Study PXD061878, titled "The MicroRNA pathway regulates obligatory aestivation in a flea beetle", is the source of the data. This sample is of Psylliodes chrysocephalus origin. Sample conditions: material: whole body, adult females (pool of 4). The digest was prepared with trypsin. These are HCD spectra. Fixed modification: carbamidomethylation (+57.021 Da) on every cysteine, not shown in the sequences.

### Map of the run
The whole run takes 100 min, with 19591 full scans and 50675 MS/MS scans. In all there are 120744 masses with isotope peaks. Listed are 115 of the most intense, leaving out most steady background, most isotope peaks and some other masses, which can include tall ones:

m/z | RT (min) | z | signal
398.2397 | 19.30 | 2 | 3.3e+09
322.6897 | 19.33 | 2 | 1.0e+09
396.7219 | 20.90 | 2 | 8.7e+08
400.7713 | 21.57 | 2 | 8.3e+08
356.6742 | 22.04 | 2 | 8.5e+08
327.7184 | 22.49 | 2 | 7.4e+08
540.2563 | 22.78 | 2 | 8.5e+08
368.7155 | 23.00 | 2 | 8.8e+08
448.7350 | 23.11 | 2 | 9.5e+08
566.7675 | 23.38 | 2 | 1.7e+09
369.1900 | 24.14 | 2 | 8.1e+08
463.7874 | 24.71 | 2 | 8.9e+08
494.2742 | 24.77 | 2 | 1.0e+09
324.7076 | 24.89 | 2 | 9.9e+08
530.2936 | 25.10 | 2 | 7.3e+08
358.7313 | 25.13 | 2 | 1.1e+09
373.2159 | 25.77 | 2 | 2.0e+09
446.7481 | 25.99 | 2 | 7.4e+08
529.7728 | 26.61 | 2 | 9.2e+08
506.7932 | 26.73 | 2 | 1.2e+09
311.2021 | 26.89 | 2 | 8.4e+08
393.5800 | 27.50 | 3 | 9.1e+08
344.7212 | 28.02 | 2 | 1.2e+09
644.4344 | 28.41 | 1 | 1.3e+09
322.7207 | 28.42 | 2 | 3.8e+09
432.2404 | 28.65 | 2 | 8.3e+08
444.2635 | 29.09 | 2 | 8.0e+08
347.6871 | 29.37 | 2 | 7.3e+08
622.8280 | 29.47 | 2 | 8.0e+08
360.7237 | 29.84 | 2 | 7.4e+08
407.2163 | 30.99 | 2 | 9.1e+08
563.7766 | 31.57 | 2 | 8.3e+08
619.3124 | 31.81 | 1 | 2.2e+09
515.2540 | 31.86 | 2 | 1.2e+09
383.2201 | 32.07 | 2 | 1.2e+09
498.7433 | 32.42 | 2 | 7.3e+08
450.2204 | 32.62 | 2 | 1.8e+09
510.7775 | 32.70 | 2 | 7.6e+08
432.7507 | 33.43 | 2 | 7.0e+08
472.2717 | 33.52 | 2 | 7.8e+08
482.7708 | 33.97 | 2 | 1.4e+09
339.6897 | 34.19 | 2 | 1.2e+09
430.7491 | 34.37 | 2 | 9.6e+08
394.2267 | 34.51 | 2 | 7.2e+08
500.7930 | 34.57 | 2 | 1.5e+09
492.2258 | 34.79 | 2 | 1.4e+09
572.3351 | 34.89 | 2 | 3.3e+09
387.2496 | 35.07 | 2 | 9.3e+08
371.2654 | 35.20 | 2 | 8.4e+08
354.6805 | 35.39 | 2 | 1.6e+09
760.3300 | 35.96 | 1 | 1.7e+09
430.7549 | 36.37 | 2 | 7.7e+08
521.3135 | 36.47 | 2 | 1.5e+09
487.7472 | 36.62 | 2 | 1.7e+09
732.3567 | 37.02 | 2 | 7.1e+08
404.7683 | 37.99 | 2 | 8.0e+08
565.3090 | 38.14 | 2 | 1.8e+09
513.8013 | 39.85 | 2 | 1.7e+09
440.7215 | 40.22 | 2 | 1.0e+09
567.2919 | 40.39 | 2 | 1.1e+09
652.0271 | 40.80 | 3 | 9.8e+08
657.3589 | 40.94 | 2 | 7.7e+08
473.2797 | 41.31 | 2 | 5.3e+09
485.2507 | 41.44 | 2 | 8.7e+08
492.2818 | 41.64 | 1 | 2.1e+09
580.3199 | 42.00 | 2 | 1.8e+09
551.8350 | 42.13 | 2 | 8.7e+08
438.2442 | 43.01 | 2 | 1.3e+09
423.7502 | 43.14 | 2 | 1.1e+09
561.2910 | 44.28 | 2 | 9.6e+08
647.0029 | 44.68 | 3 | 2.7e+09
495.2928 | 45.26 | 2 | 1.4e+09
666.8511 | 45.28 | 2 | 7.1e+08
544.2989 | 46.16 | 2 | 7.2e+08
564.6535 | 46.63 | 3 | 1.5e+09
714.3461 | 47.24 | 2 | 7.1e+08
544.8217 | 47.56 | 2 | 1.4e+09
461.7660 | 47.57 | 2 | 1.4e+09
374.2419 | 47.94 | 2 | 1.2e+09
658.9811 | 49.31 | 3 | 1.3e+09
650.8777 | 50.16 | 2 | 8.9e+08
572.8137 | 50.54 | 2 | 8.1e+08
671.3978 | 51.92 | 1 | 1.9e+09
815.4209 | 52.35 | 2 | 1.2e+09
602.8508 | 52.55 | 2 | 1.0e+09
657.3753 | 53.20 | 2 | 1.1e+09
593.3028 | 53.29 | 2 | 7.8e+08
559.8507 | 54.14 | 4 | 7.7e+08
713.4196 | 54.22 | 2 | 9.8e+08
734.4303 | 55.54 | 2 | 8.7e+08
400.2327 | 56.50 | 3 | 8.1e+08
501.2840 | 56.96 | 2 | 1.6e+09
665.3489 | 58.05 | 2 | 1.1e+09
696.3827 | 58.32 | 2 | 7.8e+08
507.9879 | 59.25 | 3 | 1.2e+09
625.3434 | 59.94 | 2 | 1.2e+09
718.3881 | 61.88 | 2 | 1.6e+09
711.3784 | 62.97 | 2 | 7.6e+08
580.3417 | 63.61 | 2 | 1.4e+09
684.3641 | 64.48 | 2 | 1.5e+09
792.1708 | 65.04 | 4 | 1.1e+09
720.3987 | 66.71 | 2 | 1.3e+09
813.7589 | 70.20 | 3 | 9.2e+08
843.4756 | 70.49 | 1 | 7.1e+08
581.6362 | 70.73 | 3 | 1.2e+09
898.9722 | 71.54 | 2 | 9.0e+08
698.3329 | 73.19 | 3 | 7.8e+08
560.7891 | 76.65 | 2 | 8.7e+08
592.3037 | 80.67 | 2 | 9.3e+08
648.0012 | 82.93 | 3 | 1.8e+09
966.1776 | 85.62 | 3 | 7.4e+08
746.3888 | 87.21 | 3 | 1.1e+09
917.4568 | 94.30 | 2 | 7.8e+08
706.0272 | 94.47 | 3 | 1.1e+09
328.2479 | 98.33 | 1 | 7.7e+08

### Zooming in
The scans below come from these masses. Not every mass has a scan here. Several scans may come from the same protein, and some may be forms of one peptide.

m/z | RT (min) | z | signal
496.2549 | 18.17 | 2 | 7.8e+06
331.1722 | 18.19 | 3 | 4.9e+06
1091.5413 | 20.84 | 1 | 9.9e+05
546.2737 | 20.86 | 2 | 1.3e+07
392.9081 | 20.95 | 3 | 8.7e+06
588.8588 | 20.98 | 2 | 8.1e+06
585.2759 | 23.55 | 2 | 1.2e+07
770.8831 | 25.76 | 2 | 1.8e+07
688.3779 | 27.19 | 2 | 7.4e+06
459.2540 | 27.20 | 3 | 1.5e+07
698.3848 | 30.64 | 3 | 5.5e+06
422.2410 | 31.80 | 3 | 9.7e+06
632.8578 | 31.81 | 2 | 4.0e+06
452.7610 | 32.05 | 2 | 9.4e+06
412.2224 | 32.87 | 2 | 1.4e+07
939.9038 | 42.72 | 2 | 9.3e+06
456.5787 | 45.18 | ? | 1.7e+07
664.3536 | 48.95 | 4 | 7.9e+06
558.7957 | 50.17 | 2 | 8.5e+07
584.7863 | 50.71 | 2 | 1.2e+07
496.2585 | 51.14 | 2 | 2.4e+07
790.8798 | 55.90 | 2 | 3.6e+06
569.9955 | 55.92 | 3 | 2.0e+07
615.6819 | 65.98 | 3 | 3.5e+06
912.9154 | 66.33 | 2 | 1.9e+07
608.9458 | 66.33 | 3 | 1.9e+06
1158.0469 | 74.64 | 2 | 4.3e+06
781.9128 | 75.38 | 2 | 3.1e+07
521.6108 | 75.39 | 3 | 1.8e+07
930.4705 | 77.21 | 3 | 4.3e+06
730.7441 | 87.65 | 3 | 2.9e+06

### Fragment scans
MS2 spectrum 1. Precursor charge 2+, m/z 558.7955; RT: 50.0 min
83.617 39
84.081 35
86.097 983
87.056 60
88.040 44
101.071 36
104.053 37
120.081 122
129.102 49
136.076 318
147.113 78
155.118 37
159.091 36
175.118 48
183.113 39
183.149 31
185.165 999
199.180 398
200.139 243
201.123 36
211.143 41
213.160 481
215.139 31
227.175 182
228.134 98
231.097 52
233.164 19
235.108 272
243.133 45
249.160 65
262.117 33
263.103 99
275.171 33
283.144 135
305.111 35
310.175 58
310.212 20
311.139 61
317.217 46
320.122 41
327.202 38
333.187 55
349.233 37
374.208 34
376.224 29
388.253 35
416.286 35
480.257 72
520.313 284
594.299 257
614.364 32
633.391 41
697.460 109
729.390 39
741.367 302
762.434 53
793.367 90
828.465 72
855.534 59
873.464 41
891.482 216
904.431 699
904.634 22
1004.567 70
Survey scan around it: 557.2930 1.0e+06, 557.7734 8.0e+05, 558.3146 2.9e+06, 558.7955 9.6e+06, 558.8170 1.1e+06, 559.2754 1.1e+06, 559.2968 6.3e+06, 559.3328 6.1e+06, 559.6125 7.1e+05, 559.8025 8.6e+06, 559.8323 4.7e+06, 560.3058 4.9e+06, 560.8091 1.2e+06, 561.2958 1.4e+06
Proposed peptides:
1) VIYFNFTGR | very high
Peak assignments:
a2 185.165
Imm-L/I 86.097
y7 904.431
b2 213.160
Imm-Y 136.076
y6 741.367
y5 594.299
internal YF-CO 283.144
Imm-F 120.081
y4 480.257
internal YF 311.139
Imm-N 87.056
y3 333.187
y1 175.118
internal FN 262.117
b3 376.224

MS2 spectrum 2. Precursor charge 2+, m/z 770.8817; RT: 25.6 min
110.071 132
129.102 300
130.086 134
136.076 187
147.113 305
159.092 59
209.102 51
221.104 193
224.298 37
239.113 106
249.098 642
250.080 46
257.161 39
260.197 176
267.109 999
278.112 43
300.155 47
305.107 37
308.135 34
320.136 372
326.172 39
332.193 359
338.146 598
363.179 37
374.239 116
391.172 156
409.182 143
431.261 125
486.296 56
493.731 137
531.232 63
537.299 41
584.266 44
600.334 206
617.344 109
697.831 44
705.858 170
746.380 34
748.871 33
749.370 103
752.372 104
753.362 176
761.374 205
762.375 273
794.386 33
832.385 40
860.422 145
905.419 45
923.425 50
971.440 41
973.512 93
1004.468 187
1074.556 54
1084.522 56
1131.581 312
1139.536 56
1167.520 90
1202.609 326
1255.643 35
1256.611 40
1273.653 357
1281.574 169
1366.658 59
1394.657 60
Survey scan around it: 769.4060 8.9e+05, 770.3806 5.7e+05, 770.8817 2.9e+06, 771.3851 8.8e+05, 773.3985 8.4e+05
Proposed peptides:
1) EHAAGTINEWVGQK with an M+1 precursor | high
Peak assignments:
b2 267.109
b2-H2O 249.098
b3 338.146
b3-H2O 320.136
y3 332.193
y12 1273.653
y11 1202.609
y10 1131.581
y1 147.113
y1-H2O 129.102
precursor-H2O 2+ 761.374
y13 2+ 705.858
b4-H2O 391.172
y7 860.422
b4 409.182
y1-NH3 130.086
Imm-H 110.071
y4 431.261
y5 617.344
a2 239.113
y8 973.512
Imm-W 159.092
y9 1074.556
internal HA 209.102
b9 923.425
b9-H2O 905.419
y12-NH3 1256.611
y2-H2O 257.161
y12-H2O 1255.643
y6 746.380
b8 794.386

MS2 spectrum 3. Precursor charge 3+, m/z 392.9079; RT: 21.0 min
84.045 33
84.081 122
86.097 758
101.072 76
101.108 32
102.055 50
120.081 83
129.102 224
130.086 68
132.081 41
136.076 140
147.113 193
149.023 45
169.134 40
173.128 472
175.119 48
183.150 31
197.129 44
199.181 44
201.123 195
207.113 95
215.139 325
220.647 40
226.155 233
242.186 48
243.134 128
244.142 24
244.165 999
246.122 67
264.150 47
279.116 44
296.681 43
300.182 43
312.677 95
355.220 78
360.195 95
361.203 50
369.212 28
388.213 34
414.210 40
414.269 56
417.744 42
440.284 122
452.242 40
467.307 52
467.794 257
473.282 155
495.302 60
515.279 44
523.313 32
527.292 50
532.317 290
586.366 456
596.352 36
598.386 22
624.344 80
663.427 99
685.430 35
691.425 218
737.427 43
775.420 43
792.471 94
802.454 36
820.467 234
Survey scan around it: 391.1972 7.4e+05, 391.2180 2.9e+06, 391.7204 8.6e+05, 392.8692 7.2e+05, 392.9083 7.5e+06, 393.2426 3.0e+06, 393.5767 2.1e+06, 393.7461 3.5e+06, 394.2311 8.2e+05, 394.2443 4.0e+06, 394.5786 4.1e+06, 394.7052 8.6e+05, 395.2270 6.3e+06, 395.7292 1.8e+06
Proposed peptides:
1) LEQRPIPVPK | very high
Peak assignments:
y2 244.165
Imm-L/I 86.097
a2 215.139
y9 2+ 532.317
y8 2+ 467.794
y2-H2O 226.155
y1-H2O 129.102
y1 147.113
b2 243.134
Imm-K-NH3 84.081
y4 440.284
b5 2+ 312.677
b5 624.344
Imm-Q 101.072
y1-NH3 130.086
internal QRPI 495.302
b4 527.292
Imm-E 102.055
b4 2+ 264.150
internal PV 197.129
b6 737.427
b7 2+ 417.744
internal PV-CO 169.134
y4 2+ 220.647
internal EQR 414.210
a5 596.352
Imm-E-H2O 84.045
Imm-K 101.108
y9-H2O 2+ 523.313
b6 2+ 369.212

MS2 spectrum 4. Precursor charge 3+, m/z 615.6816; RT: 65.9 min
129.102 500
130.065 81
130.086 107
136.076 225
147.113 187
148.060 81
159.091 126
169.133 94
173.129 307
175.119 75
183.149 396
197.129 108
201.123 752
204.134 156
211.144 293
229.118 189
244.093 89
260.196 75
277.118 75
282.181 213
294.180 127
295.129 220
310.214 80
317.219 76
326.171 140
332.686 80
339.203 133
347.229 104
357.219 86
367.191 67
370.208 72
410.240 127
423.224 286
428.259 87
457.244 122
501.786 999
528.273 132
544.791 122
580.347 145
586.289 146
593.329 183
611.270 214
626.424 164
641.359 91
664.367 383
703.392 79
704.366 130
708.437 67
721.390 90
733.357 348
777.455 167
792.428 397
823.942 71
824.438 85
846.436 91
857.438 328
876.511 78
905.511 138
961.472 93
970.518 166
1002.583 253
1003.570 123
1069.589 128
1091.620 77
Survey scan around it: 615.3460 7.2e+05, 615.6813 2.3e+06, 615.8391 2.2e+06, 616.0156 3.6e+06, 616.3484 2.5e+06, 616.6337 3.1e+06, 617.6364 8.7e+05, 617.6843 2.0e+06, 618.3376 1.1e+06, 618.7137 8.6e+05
Proposed peptides:
1) (-17.03)-QLLDKLHEQMPVLLGK | high
Peak assignments:
y1-H2O 129.102
y1 147.113
y6 626.424
y2 204.134
b9 2+ 544.791
a2 197.129
y1-NH3 130.086
a3 310.214
y3 317.219
Likely also present: DLPLAQGIKFE (2+, m/z 615.84): y1 148.060, b2 229.118, y2 295.129, b3 326.171, y3 423.224, y5 593.329, y6 721.390, y7 792.428, y8 905.511

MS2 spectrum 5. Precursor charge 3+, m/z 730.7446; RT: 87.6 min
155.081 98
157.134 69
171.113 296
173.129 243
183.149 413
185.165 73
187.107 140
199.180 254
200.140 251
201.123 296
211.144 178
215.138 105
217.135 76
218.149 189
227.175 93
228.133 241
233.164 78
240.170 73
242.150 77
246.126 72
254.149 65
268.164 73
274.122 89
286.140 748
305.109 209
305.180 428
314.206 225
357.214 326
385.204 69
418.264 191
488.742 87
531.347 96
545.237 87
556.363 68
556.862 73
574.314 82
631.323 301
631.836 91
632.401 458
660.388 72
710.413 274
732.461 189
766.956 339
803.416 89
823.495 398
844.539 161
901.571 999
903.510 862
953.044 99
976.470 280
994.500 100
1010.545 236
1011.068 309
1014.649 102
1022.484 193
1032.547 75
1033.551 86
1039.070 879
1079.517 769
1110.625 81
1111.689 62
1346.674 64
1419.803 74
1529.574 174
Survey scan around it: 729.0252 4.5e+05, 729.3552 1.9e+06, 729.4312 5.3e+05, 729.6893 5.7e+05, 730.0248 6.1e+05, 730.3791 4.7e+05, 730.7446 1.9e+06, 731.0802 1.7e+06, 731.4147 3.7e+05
Proposed peptides: unknown

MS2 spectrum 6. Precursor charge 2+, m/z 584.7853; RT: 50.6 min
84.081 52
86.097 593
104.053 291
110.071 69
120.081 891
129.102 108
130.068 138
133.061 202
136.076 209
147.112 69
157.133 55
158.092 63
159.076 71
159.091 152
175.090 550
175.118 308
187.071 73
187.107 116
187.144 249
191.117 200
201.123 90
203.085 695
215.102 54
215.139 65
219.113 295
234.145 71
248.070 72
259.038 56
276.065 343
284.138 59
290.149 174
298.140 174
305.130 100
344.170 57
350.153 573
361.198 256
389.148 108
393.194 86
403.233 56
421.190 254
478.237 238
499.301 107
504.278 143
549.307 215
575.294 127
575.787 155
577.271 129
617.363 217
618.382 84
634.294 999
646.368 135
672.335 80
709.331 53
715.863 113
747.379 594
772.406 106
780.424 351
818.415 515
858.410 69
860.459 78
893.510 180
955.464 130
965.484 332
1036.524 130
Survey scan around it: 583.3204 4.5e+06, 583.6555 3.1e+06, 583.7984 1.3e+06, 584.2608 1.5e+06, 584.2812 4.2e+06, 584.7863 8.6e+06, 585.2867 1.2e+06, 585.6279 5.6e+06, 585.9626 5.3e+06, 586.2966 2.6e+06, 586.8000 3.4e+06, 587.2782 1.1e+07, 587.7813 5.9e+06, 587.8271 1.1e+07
Proposed peptides:
1) DCLYLTLDR | very high
Peak assignments:
Imm-L/I 86.097
y6 780.424
b2 276.065
y1 175.118
y5 617.363
Imm-Y 136.076
y7 893.510
y2 290.149
precursor-H2O 2+ 575.787
y4 504.278
y8-NH3 1036.524
b3 389.148
a2 248.070
y1-NH3 158.092
y3 403.233

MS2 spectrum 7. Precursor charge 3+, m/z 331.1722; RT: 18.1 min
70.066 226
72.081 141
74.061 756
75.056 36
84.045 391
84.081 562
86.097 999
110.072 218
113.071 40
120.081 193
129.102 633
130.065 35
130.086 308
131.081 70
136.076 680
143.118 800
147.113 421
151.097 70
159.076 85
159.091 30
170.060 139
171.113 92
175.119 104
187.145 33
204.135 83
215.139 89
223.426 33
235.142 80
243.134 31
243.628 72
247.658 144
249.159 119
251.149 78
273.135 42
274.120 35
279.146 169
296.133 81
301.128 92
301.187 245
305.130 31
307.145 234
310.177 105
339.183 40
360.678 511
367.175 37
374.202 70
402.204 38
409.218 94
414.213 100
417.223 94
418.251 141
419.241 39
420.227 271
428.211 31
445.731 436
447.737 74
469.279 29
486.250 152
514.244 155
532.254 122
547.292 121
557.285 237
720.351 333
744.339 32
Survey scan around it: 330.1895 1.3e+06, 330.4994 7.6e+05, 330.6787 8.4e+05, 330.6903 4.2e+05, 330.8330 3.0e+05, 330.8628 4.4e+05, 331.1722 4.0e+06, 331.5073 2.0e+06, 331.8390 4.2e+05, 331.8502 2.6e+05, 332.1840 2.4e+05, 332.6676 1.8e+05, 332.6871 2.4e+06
Proposed peptides:
1) TGIYHLCK | very high
Peak assignments:
Imm-L/I 86.097
internal GI-CO 143.118
y1 2+ 74.061
Imm-Y 136.076
y1-H2O 129.102
Imm-K-NH3 84.081
y5 2+ 360.678
y7 2+ 445.731
y1 147.113
y5 720.351
y1-NH3 130.086
y3 420.227
y4 557.285
y2 307.145
Imm-H 110.072
y4 2+ 279.146
internal IYH 414.213
y6 2+ 417.223
internal GI 171.113
internal YH 301.128
b2 159.076
internal HL 251.149
a2 131.081
internal YH-CO 273.135
internal LC 274.120

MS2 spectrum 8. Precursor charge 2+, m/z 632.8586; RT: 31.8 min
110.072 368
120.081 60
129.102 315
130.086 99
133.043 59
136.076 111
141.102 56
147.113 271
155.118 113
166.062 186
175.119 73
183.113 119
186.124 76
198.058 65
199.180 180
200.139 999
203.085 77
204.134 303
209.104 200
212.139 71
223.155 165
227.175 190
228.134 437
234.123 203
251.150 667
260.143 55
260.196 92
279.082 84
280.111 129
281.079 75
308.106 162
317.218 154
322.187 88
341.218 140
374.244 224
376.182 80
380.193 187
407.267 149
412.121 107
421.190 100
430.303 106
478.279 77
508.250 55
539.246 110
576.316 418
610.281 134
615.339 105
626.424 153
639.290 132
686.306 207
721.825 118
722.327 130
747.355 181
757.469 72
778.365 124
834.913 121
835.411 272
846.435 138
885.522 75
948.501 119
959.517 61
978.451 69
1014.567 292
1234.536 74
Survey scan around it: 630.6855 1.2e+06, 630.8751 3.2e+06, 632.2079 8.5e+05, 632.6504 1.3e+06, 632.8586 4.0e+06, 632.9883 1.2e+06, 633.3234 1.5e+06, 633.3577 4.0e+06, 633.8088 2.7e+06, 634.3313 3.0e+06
Against scan 4, the neutral mass is about 580.32 Da lighter. The peaks in common include scan 4's y1, y2, y3 and y6.
Proposed peptides:
1) LHEQMPVLLGK | very high
Peak assignments:
b2 251.150
y10 2+ 576.316
Imm-H 110.072
y1-H2O 129.102
y2 204.134
y9 1014.567
b7 835.411
y1 147.113
b3 380.193
a2 223.155
y3 317.218
y6 626.424
b5 639.290
b8 948.501
y4 430.303
y1-NH3 130.086
y2-H2O 186.124
y8 885.522
y7 757.469
b4 508.250

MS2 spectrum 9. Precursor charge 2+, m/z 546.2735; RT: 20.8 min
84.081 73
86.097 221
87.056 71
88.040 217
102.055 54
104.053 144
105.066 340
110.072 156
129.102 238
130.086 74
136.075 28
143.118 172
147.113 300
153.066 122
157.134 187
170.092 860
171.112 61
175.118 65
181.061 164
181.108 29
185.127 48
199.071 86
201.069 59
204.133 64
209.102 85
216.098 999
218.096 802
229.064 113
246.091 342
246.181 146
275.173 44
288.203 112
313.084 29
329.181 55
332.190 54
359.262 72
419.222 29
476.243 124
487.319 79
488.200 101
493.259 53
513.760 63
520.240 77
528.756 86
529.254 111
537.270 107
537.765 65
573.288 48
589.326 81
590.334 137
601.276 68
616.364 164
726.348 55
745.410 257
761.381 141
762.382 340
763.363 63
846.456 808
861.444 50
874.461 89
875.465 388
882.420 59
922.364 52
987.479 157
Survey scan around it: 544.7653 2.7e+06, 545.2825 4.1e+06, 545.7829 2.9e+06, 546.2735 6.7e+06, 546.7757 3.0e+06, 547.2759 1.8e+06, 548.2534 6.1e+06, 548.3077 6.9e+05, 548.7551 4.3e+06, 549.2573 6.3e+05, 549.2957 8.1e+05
Proposed peptides:
1) NMTEEQIVK | very high
Peak assignments:
y7 846.456
a2 218.096
b2 246.091
y1 147.113
y6 745.410
y1-H2O 129.102
Imm-L/I 86.097
y5 616.364
y2 246.181
Imm-M 104.053
b2-NH3 229.064
precursor-H2O 2+ 537.270
internal TEEQ 488.200
y4 487.319
y1-NH3 130.086
Imm-K-NH3 84.081
y3 359.262
a1 87.056
precursor-NH3 2+ 537.765
Imm-E 102.055

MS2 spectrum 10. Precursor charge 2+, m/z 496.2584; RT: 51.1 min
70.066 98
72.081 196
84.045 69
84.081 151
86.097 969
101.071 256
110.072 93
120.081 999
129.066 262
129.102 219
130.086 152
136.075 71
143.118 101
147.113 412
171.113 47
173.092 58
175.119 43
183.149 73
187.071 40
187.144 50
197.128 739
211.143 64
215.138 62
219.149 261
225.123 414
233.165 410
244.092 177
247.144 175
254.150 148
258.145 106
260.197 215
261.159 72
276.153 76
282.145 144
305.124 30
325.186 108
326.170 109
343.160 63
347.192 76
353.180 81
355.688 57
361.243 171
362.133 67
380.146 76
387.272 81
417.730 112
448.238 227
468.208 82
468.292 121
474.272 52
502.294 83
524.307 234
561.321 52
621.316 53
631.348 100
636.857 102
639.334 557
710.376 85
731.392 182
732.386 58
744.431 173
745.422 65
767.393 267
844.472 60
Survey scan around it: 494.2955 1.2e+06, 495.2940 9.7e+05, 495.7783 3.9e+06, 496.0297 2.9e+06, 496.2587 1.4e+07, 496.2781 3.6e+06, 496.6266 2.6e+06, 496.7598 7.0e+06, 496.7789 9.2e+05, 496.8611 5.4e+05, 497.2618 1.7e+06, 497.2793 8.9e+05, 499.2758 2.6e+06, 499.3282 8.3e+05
Proposed peptides:
1) (-17.03)-QLGADYTLK | very high
Peak assignments:
Imm-L/I 86.097
a2 197.128
y5 639.334
b2 225.123
y1 147.113
y7 767.393
internal GA 129.066
Imm-Q 101.071
y4 524.307
y1-H2O 129.102
y2 260.197
internal GAD 244.092
y3 361.243
y1-NH3 130.086
Imm-K-NH3 84.081
a3 254.150
b3 282.145
a4 325.186
internal LG-CO 143.118
y6 710.376
b5 468.208
b4 353.180
internal DYT 380.146
Imm-Y 136.075
a1 84.045
internal DYT-H2O 362.133
internal TL 215.138
y6 2+ 355.688
internal TL-CO 187.144
internal LG 171.113
internal AD 187.071

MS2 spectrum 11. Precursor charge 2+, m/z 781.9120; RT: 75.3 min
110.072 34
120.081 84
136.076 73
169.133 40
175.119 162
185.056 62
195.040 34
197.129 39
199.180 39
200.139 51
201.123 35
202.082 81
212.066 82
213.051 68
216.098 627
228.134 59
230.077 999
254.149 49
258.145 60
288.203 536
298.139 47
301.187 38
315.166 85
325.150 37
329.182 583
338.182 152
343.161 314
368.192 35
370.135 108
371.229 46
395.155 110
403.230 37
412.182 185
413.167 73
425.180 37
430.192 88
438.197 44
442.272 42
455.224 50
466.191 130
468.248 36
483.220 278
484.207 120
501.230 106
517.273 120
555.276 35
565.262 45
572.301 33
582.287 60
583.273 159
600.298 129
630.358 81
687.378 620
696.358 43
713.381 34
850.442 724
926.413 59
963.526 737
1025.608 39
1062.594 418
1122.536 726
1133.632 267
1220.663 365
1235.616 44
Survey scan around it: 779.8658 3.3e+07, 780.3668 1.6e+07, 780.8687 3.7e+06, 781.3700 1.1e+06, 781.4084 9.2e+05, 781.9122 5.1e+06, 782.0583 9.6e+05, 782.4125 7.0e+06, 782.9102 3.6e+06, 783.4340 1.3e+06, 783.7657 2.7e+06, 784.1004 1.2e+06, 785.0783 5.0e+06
Proposed peptides:
1) DNLSAVLYGINDLR | very high
Peak assignments:
b2 230.077
y8 963.526
y7 850.442
y6 687.378
y2 288.203
y9 1062.594
y11 1220.663
b3 343.161
b5-H2O 483.220
y10 1133.632
b4-H2O 412.182
y1 175.119
b6-NH3 583.273
b6 600.298
y4 517.273
b5-NH3 484.207
b5 501.230
b4 430.192
a3 315.166
b2-H2O 212.066
a2 202.082
y5 630.358
Imm-Y 136.076
b4-NH3 413.167
b2-NH3 213.051
b6-H2O 582.287
internal SAV 258.145
internal NL 228.134
internal NL-CO 200.139
internal LSAV 371.229
b7-NH3 696.358
y3 403.230
b3-H2O 325.150
internal LS 201.123
b7 713.381
a6 572.301
Likely also present: TNLIPVWTWDYR (2+, m/z 782.40): b2 216.098, b3 329.182, y2 338.182, y6 926.413, y8 1122.536, y9 1235.616

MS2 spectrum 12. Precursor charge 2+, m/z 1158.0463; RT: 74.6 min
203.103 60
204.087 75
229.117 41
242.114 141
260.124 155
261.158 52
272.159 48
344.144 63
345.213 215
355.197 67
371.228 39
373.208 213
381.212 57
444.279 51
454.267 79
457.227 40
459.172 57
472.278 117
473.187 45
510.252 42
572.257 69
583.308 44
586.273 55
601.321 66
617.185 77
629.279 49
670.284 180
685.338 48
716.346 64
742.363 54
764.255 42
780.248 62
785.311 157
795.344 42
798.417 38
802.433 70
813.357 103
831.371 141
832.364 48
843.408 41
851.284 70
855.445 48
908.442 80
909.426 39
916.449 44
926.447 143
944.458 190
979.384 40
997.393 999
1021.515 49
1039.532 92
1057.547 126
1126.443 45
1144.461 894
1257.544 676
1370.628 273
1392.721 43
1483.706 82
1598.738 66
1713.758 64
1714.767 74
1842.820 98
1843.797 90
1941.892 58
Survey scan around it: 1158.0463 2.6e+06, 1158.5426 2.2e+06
Proposed peptides:
1) TTGIVEDDLIIFPDDCEYAK with an M+1 precursor | very high
Peak assignments:
y8 997.393
y9 1144.461
y10 1257.544
y11 1370.628
a4 345.213
b4 373.208
b9 944.458
y5 670.284
y6 785.311
b3 260.124
b9-H2O 926.447
b8 831.371
b3-H2O 242.114
b10 1057.547
b5 472.278
b8-H2O 813.357
y15 1842.820
b10-H2O 1039.532
y12 1483.706
b5-H2O 454.267
internal PDDCE 617.185
y14 isotope 1714.767
b4-H2O 355.197
y13 1598.738
b6 601.321
y14 1713.758
b7 716.346
internal VED 344.144
internal PDDCEY 780.248
b2 203.103
y16 1941.892
internal VEDD 459.172
y3 381.212
y12 2+ 742.363
internal IF 261.158
a5 444.279
y10 2+ 629.279
internal TGI 272.159
internal EDDL 473.187
y9-H2O 1126.443
b6-H2O 583.308
y4 510.252
internal VE 229.117
y8-H2O 979.384
internal IVED 457.227
internal TGIV 371.228

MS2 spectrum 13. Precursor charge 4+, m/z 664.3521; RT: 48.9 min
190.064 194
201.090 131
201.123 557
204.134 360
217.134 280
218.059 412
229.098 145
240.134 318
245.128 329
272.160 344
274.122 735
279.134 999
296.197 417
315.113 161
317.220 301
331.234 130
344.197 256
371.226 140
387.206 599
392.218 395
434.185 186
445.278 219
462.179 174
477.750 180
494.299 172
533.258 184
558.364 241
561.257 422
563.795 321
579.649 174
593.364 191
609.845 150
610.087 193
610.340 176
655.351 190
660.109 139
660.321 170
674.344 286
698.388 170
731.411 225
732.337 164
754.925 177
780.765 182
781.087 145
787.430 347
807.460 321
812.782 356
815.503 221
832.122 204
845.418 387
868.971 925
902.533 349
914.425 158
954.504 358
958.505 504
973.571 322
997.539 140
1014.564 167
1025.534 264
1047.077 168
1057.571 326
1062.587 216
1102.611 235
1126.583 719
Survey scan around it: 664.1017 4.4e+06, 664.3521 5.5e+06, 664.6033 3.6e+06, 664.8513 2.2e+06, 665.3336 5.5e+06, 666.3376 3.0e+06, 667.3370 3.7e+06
Proposed peptides:
1) CGPFVVEKPMVIGHEASGTVIQLGK with an M+1 precursor | very high
Peak assignments:
y17 2+ 868.971
b5 561.257
b2 218.059
y2 204.134
y23 3+ 812.782
y9 902.533
y10 973.571
y3 317.220
internal PFV 344.197
y5 558.364
y11 1102.611
y21 3+ 731.411
y8 815.503
y4 445.278
a2 190.064
a4 434.185
a5 533.258
y15 2+ 754.925
b4 462.179
y17 3+ 579.649
y20 3+ 698.388
b6 660.321
y20 2+ 1047.077
b3 315.113
y7-NH3 2+ 371.226
y19 2+ 997.539

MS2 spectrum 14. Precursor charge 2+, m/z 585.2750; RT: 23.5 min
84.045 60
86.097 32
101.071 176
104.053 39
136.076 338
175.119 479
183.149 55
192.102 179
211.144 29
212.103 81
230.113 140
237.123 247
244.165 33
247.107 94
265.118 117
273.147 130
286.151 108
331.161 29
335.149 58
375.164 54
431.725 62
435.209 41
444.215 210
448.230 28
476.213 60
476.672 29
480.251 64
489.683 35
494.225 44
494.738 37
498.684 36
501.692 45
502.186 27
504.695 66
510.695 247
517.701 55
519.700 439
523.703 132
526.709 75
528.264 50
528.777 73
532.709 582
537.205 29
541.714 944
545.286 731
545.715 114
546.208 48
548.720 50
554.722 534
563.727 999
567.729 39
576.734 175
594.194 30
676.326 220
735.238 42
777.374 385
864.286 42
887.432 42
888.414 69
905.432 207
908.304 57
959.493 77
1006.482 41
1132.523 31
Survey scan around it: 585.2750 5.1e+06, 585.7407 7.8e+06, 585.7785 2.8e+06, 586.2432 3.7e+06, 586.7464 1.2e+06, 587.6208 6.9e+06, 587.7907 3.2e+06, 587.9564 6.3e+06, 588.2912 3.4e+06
Proposed peptides:
1) YTQTMPICR | very high
Peak assignments:
y4 545.286
y1 175.119
y6 777.374
Imm-Y 136.076
a2 237.123
y5 676.326
y7-H2O 2+ 444.215
y7 905.432
Imm-Q 101.071
y4 2+ 273.147
b2 265.118
b2-H2O 247.107
y7-NH3 888.414
b4-H2O 476.213
Imm-Q-NH3 84.045
y2 335.149
b3-H2O 375.164
y4-NH3 528.264
b4 494.225
y8 1006.482
Imm-M 104.053
y8-H2O 2+ 494.738
Imm-L/I 86.097
internal TQT 331.161
y3 448.230

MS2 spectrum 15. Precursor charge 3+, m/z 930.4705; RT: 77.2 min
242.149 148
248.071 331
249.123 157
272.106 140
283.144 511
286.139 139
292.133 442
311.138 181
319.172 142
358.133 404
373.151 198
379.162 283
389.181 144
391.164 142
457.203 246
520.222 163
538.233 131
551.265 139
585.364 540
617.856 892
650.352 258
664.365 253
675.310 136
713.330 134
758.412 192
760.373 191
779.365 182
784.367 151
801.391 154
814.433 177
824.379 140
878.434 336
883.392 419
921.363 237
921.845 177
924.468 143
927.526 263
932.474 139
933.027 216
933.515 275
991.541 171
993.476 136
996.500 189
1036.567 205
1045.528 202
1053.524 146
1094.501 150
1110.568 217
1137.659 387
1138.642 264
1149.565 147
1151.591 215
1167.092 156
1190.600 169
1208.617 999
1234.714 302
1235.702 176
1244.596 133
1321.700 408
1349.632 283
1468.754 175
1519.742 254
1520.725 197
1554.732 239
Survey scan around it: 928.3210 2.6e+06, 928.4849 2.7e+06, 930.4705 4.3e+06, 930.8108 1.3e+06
Proposed peptides:
1) DNQVLLQMEVVGICGSDVHYLVSGR with an M+1 precursor | low
Peak assignments:
b3 358.133
y12 1349.632
y14 1519.742
b4 457.203
y9 1045.528
y14 2+ 760.373
y7-NH3 814.433
y15-NH3 2+ 801.391
y19 2+ 1053.524
precursor-NH3 3+ 924.468
y3 319.172
y12 2+ 675.310

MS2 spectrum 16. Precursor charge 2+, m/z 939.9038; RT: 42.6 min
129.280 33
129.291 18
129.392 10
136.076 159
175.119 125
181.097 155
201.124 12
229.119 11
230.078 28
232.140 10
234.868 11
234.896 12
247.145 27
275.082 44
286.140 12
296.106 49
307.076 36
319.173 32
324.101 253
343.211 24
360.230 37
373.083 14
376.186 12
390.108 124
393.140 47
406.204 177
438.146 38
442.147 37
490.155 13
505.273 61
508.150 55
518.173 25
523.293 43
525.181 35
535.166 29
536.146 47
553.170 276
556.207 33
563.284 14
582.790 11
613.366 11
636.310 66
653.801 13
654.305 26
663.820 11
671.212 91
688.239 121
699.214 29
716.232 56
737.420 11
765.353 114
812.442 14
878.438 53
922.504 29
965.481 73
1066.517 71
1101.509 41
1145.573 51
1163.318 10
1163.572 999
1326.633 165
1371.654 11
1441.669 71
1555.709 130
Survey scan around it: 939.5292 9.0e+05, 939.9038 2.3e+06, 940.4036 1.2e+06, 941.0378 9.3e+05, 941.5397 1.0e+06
Proposed peptides:
1) YCNDYPTSIEMVSSGR | very high
Peak assignments:
y11 1163.572
b4 553.170
b2 324.101
y4 406.204
y12 1326.633
Imm-Y 136.076
y14 1555.709
y1 175.119
internal CND 390.108
a5 688.239
y7 765.353
y9 965.481
y13 1441.669
y10 1066.517
y6 636.310
y5 505.273
b5 716.232
y8 878.438
y11-H2O 1145.573
a2 296.106
internal NDY 393.140
b4-NH3 536.146
internal CN 275.082
b3 438.146
y3 319.173
b4-H2O 535.166
b5-NH3 699.214
internal ND 230.078
internal PTS 286.140
internal SI 201.124
y12 2+ 663.820
y2 232.140

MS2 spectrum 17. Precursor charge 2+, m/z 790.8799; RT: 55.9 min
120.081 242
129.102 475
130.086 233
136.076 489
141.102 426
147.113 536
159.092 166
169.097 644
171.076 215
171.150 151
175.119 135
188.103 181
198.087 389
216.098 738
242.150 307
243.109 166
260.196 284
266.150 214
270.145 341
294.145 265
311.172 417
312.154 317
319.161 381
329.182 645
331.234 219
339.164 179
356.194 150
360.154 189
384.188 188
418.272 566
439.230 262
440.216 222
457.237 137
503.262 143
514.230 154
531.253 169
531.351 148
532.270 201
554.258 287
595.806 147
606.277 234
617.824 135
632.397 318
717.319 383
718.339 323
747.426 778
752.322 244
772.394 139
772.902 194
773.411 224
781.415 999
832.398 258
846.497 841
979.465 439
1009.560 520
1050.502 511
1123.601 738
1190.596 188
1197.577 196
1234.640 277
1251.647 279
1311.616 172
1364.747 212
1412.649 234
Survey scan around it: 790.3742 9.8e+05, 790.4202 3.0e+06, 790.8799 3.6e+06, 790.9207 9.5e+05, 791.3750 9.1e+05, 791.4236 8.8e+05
Proposed peptides:
1) PATNFAFNWNVGDK | very high
Peak assignments:
b2 169.097
y1 147.113
y9 1050.502
y1-H2O 129.102
y8 979.465
a2 141.102
y3 319.161
b3 270.145
a3 242.150
y7 832.398
Imm-F 120.081
y12 1412.649
y1-NH3 130.086
y5 532.270
y10 1197.577
b4 384.188
y11 1311.616
b5 531.253
Imm-W 159.092
b5-NH3 514.230
a4 356.194
a5 503.262

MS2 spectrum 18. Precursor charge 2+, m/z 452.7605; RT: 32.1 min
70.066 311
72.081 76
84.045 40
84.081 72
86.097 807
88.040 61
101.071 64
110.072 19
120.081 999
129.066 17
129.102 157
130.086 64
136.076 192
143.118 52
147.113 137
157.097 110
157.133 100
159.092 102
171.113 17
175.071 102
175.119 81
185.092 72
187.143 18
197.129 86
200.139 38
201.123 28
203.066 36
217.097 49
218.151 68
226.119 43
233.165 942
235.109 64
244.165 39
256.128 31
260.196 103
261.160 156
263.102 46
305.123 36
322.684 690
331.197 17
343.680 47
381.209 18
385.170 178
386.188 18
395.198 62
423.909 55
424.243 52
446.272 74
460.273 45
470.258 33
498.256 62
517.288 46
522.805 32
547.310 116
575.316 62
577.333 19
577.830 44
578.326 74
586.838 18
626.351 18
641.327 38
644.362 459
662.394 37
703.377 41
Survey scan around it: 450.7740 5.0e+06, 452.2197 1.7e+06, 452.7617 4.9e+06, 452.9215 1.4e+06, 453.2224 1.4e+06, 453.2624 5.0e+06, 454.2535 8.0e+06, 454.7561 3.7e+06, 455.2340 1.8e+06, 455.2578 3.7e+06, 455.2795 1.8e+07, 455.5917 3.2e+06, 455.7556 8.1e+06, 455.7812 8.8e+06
Proposed peptides:
1) LFPSAELK | moderate
Peak assignments:
Imm-F 120.081
a2 233.165
Imm-L/I 86.097
y6 2+ 322.684
y6 644.362
Imm-P 70.066
internal PSAE 385.170
y1-H2O 129.102
b2 261.160
y1 147.113
y5 547.310
internal PS-CO 157.097
y2 260.196
Imm-K-NH3 84.081
internal PS 185.092
y1-NH3 130.086
internal PSAEL 498.256
y4 460.273
Imm-E-H2O 84.045
internal PSA 256.128
y6-H2O 626.351

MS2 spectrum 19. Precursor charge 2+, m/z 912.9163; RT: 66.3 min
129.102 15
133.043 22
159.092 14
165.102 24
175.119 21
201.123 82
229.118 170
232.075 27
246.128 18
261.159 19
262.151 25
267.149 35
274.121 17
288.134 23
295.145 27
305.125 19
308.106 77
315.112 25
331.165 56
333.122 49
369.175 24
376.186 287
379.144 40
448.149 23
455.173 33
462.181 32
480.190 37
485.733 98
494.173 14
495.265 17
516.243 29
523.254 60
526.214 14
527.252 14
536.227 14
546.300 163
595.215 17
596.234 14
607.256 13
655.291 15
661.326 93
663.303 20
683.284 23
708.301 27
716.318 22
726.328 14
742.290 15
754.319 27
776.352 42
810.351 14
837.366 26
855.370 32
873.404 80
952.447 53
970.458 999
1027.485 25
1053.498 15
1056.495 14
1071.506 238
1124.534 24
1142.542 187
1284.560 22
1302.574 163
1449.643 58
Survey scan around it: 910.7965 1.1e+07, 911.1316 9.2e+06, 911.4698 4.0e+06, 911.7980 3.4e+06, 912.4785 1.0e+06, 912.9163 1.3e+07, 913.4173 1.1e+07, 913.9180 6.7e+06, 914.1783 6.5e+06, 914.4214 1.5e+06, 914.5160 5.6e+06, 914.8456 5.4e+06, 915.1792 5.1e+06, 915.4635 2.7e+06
Proposed peptides:
1) DLFFCATPPDDGNLSR | very high
Peak assignments:
y9 970.458
b3 376.186
y10 1071.506
y11 1142.542
b2 229.118
y5 546.300
y12 1302.574
y9 2+ 485.733
y6 661.326
a2 201.123
y8 873.404
internal FC 308.106
b4 523.254
y13 1449.643
y9-H2O 952.447
internal CAT 333.122
y7 776.352
internal FCA 379.144
internal FCAT 480.190
internal FF-CO 267.149
internal FFC 455.173
b7 855.370
internal CA 232.075
b6 754.319
internal FF 295.145
b7-H2O 837.366
internal CAT-H2O 315.112
y2 262.151
y11-H2O 1124.534
b5 683.284
y13-H2O 2+ 716.318
y12-H2O 1284.560
Imm-C(cam) 133.043
y1 175.119
internal LF 261.159
y10-H2O 1053.498
a5 655.291
internal PPDDGN 596.234
y10-H2O 2+ 527.252
internal FFCA 526.214
a6 726.328

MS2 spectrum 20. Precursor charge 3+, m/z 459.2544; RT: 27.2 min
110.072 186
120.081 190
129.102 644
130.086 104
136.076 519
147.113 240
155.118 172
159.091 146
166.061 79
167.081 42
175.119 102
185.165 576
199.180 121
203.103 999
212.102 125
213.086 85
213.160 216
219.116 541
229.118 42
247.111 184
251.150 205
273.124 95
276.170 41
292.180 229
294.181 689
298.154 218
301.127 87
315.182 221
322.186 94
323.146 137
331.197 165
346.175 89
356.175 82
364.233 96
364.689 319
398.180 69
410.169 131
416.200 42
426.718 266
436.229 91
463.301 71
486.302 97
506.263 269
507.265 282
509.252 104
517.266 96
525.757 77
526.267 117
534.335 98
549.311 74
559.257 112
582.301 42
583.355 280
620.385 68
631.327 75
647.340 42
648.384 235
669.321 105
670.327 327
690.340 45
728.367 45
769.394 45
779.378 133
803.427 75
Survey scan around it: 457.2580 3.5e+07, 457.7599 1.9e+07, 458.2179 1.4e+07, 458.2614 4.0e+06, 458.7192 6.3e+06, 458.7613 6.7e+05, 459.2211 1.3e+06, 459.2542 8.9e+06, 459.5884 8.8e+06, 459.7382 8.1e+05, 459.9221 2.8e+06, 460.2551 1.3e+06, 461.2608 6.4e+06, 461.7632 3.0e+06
Proposed peptides:
1) VLIHANPNWKPS | very high
Peak assignments:
y2 203.103
a2 185.165
y6 2+ 364.689
b6 648.384
b2 213.160
Imm-H 110.072
y3 331.197
Imm-W 159.091
internal HAN 323.146
b5 534.335
internal LIH 364.233
internal IHA 322.186
internal IHAN 436.229
y6-NH3 2+ 356.175
y9 2+ 525.757
y5 631.327
b4 463.301
internal PNW 398.180
a6 620.385
y6 728.367
y10 2+ 582.301

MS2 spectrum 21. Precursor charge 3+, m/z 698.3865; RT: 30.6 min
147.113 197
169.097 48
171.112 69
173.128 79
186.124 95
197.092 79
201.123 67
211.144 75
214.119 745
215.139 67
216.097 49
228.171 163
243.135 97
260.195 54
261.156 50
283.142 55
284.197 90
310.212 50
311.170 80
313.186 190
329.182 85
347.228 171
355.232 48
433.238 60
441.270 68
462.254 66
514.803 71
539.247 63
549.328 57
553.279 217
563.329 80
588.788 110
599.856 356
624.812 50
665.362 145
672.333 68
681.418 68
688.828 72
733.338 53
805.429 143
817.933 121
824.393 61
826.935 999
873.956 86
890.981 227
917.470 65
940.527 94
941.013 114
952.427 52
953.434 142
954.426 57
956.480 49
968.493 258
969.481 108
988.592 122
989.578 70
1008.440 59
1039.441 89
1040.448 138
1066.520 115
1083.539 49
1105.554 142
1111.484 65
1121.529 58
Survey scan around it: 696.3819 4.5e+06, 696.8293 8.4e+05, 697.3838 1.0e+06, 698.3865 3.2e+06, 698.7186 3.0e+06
Proposed peptides:
1) VNVKPLVTHHYTLEDSLK | very high
Peak assignments:
y14 2+ 826.935
b2 214.119
y8 968.493
y15 2+ 890.981
y9 2+ 553.279
y1 147.113
b3 313.186
y3 347.228
internal VK 228.171
y17 3+ 665.362
y7 805.429
y9 1105.554
b9 988.592
y14-H2O 2+ 817.933
internal LE 243.135
a2 186.124
b15 2+ 873.956
b10 2+ 563.329
internal VT-CO 173.128
b2-NH3 197.092
internal PL 211.144
y11 2+ 672.333
internal TL 215.139
internal VT 201.123
y4 462.254
b16 2+ 917.470
y2 260.195
internal PLV 310.212
b5-NH3 2+ 261.156

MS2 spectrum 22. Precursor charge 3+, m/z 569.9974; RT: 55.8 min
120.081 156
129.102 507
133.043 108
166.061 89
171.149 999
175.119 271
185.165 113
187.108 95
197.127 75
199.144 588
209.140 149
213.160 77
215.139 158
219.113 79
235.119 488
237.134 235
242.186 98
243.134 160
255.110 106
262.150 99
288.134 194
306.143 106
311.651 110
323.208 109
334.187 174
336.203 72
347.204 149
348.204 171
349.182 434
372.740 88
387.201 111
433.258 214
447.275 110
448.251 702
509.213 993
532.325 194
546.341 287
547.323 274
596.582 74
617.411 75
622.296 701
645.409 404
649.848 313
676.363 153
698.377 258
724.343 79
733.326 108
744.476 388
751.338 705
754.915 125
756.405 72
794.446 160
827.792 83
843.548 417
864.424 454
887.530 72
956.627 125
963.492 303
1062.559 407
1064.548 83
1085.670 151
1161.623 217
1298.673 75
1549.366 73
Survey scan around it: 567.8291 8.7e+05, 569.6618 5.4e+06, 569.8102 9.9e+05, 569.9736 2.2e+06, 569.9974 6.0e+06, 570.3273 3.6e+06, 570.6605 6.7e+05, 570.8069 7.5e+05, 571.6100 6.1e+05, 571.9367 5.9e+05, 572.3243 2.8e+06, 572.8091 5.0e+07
Proposed peptides: none found

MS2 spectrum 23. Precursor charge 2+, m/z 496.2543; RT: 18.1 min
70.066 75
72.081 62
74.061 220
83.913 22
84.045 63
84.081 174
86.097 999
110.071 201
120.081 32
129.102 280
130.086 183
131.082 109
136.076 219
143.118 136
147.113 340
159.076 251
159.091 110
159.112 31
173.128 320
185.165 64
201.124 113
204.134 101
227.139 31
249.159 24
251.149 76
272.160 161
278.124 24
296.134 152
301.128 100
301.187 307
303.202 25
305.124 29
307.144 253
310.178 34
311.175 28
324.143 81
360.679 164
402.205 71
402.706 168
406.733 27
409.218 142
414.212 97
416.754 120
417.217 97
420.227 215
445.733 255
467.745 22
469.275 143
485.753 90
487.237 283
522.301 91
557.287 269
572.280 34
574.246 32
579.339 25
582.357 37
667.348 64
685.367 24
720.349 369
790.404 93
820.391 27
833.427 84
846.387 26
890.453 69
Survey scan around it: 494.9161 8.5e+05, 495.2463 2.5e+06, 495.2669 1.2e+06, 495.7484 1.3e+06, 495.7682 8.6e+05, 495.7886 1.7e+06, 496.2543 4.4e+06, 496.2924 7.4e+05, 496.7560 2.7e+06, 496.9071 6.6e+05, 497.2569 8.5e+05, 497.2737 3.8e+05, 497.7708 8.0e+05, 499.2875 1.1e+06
Same neutral mass as scan 7, in a different charge state and at about the same time. The peaks in common include that scan's y1, y2, y3, y4, y5, y5 2+, y6 2+ and y7 2+.
Proposed peptides:
1) TGIYHLCK | very high
Peak assignments:
Imm-L/I 86.097
y5 720.349
y1 147.113
y1-H2O 129.102
y4 557.287
y7 2+ 445.733
y2 307.144
b2 159.076
a1 74.061
Imm-Y 136.076
y3 420.227
Imm-H 110.071
y1-NH3 130.086
Imm-K-NH3 84.081
y5 2+ 360.679
b3 272.160
a2 131.082
internal YH 301.128
internal IYH 414.212
y6 2+ 417.217
y6 833.427
internal HL 251.149
y7 890.453
b5 572.280
internal YHLC 574.246
b6 685.367

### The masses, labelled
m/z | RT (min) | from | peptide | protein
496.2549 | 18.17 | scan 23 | TGIYHLCK | Sorbitol dehydrogenase (A0A9P0CUC1)
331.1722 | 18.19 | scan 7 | TGIYHLCK | Sorbitol dehydrogenase (A0A9P0CUC1)
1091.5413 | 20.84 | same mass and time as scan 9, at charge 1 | NMTEEQIVK | Sorbitol dehydrogenase (A0A9P0CUC1)
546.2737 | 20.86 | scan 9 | NMTEEQIVK | Sorbitol dehydrogenase (A0A9P0CUC1)
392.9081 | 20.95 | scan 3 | LEQRPIPVPK | Sorbitol dehydrogenase (A0A9P0CUC1)
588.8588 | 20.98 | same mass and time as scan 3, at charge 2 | LEQRPIPVPK | Sorbitol dehydrogenase (A0A9P0CUC1)
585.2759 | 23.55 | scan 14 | YTQTMPICR | glutathione transferase (A0A9P0CK29)
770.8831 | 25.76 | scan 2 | EHAAGTINEWVGQK with an M+1 precursor | Serpin domain-containing protein (A0A9P0CSX8)
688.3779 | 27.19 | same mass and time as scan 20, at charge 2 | VLIHANPNWKPS | Sorbitol dehydrogenase (A0A9P0CUC1)
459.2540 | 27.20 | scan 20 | VLIHANPNWKPS | Sorbitol dehydrogenase (A0A9P0CUC1)
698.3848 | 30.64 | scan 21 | VNVKPLVTHHYTLEDSLK | Sorbitol dehydrogenase (A0A9P0CUC1)
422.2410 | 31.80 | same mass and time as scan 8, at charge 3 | LHEQMPVLLGK | glutathione transferase (A0A9P0CK29)
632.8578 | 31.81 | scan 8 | LHEQMPVLLGK | glutathione transferase (A0A9P0CK29)
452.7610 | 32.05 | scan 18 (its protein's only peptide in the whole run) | LFPSAELK (uncertain) | sn-1-specific diacylglycerol lipase ABHD11 (A0A9P0DBK9), if the peptide is right (rests on one peptide)
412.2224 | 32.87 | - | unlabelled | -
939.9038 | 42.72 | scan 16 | YCNDYPTSIEMVSSGR | Sorbitol dehydrogenase (A0A9P0CUC1)
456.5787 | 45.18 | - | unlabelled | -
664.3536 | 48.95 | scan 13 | CGPFVVEKPMVIGHEASGTVIQLGK with an M+1 precursor | Sorbitol dehydrogenase (A0A9P0CUC1)
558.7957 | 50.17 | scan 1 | VIYFNFTGR | glutathione transferase (A0A9P0CK29)
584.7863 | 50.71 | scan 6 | DCLYLTLDR | E3 SUMO-protein ligase RanBP2 (A0A9P0CIV8)
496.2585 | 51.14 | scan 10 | (-17.03)-QLGADYTLK | Sorbitol dehydrogenase (A0A9P0CUC1)
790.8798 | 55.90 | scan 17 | PATNFAFNWNVGDK | E3 SUMO-protein ligase RanBP2 (A0A9P0CIV8)
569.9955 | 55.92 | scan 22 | unlabelled | -
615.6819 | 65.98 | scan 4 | (-17.03)-QLLDKLHEQMPVLLGK | glutathione transferase (A0A9P0CK29)
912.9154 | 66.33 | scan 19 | DLFFCATPPDDGNLSR | Sorbitol dehydrogenase (A0A9P0CUC1)
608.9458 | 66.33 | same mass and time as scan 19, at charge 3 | DLFFCATPPDDGNLSR | Sorbitol dehydrogenase (A0A9P0CUC1)
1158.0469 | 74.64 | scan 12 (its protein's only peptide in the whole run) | TTGIVEDDLIIFPDDCEYAK with an M+1 precursor | Proteasomal ubiquitin receptor ADRM1 homolog (A0A9P0D3W4) (rests on one peptide)
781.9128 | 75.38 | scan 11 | DNLSAVLYGINDLR | Sorbitol dehydrogenase (A0A9P0CUC1)
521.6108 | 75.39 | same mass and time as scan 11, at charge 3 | DNLSAVLYGINDLR | Sorbitol dehydrogenase (A0A9P0CUC1)
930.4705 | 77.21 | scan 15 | DNQVLLQMEVVGICGSDVHYLVSGR with an M+1 precursor (only a guess) | Sorbitol dehydrogenase (A0A9P0CUC1), if the peptide is right
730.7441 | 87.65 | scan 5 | unlabelled | -

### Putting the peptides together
- Scans 1, 4, 8 and 14: 4 peptides of glutathione transferase (PSYICH_LOCUS2702, A0A9P0CK29). These scans cover residues 7-15, 62-70 and 118-133 of its 215 residues.
- Scans 3, 7, 9, 10, 11, 13, 16, 19, 20, 21 and 23: 10 peptides of Sorbitol dehydrogenase (PSYICH_LOCUS7448, A0A9P0CUC1). These scans cover residues 6-29, 55-79, 106-129, 213-221, 225-233, 299-332 and 347-358 of its 358 residues. Scan 15 may belong here too.
- Scans 6 and 17: 2 peptides of E3 SUMO-protein ligase RanBP2 (PSYICH_LOCUS1218, A0A9P0CIV8). These scans cover residues 723-731 and 1642-1655 of its 2736 residues.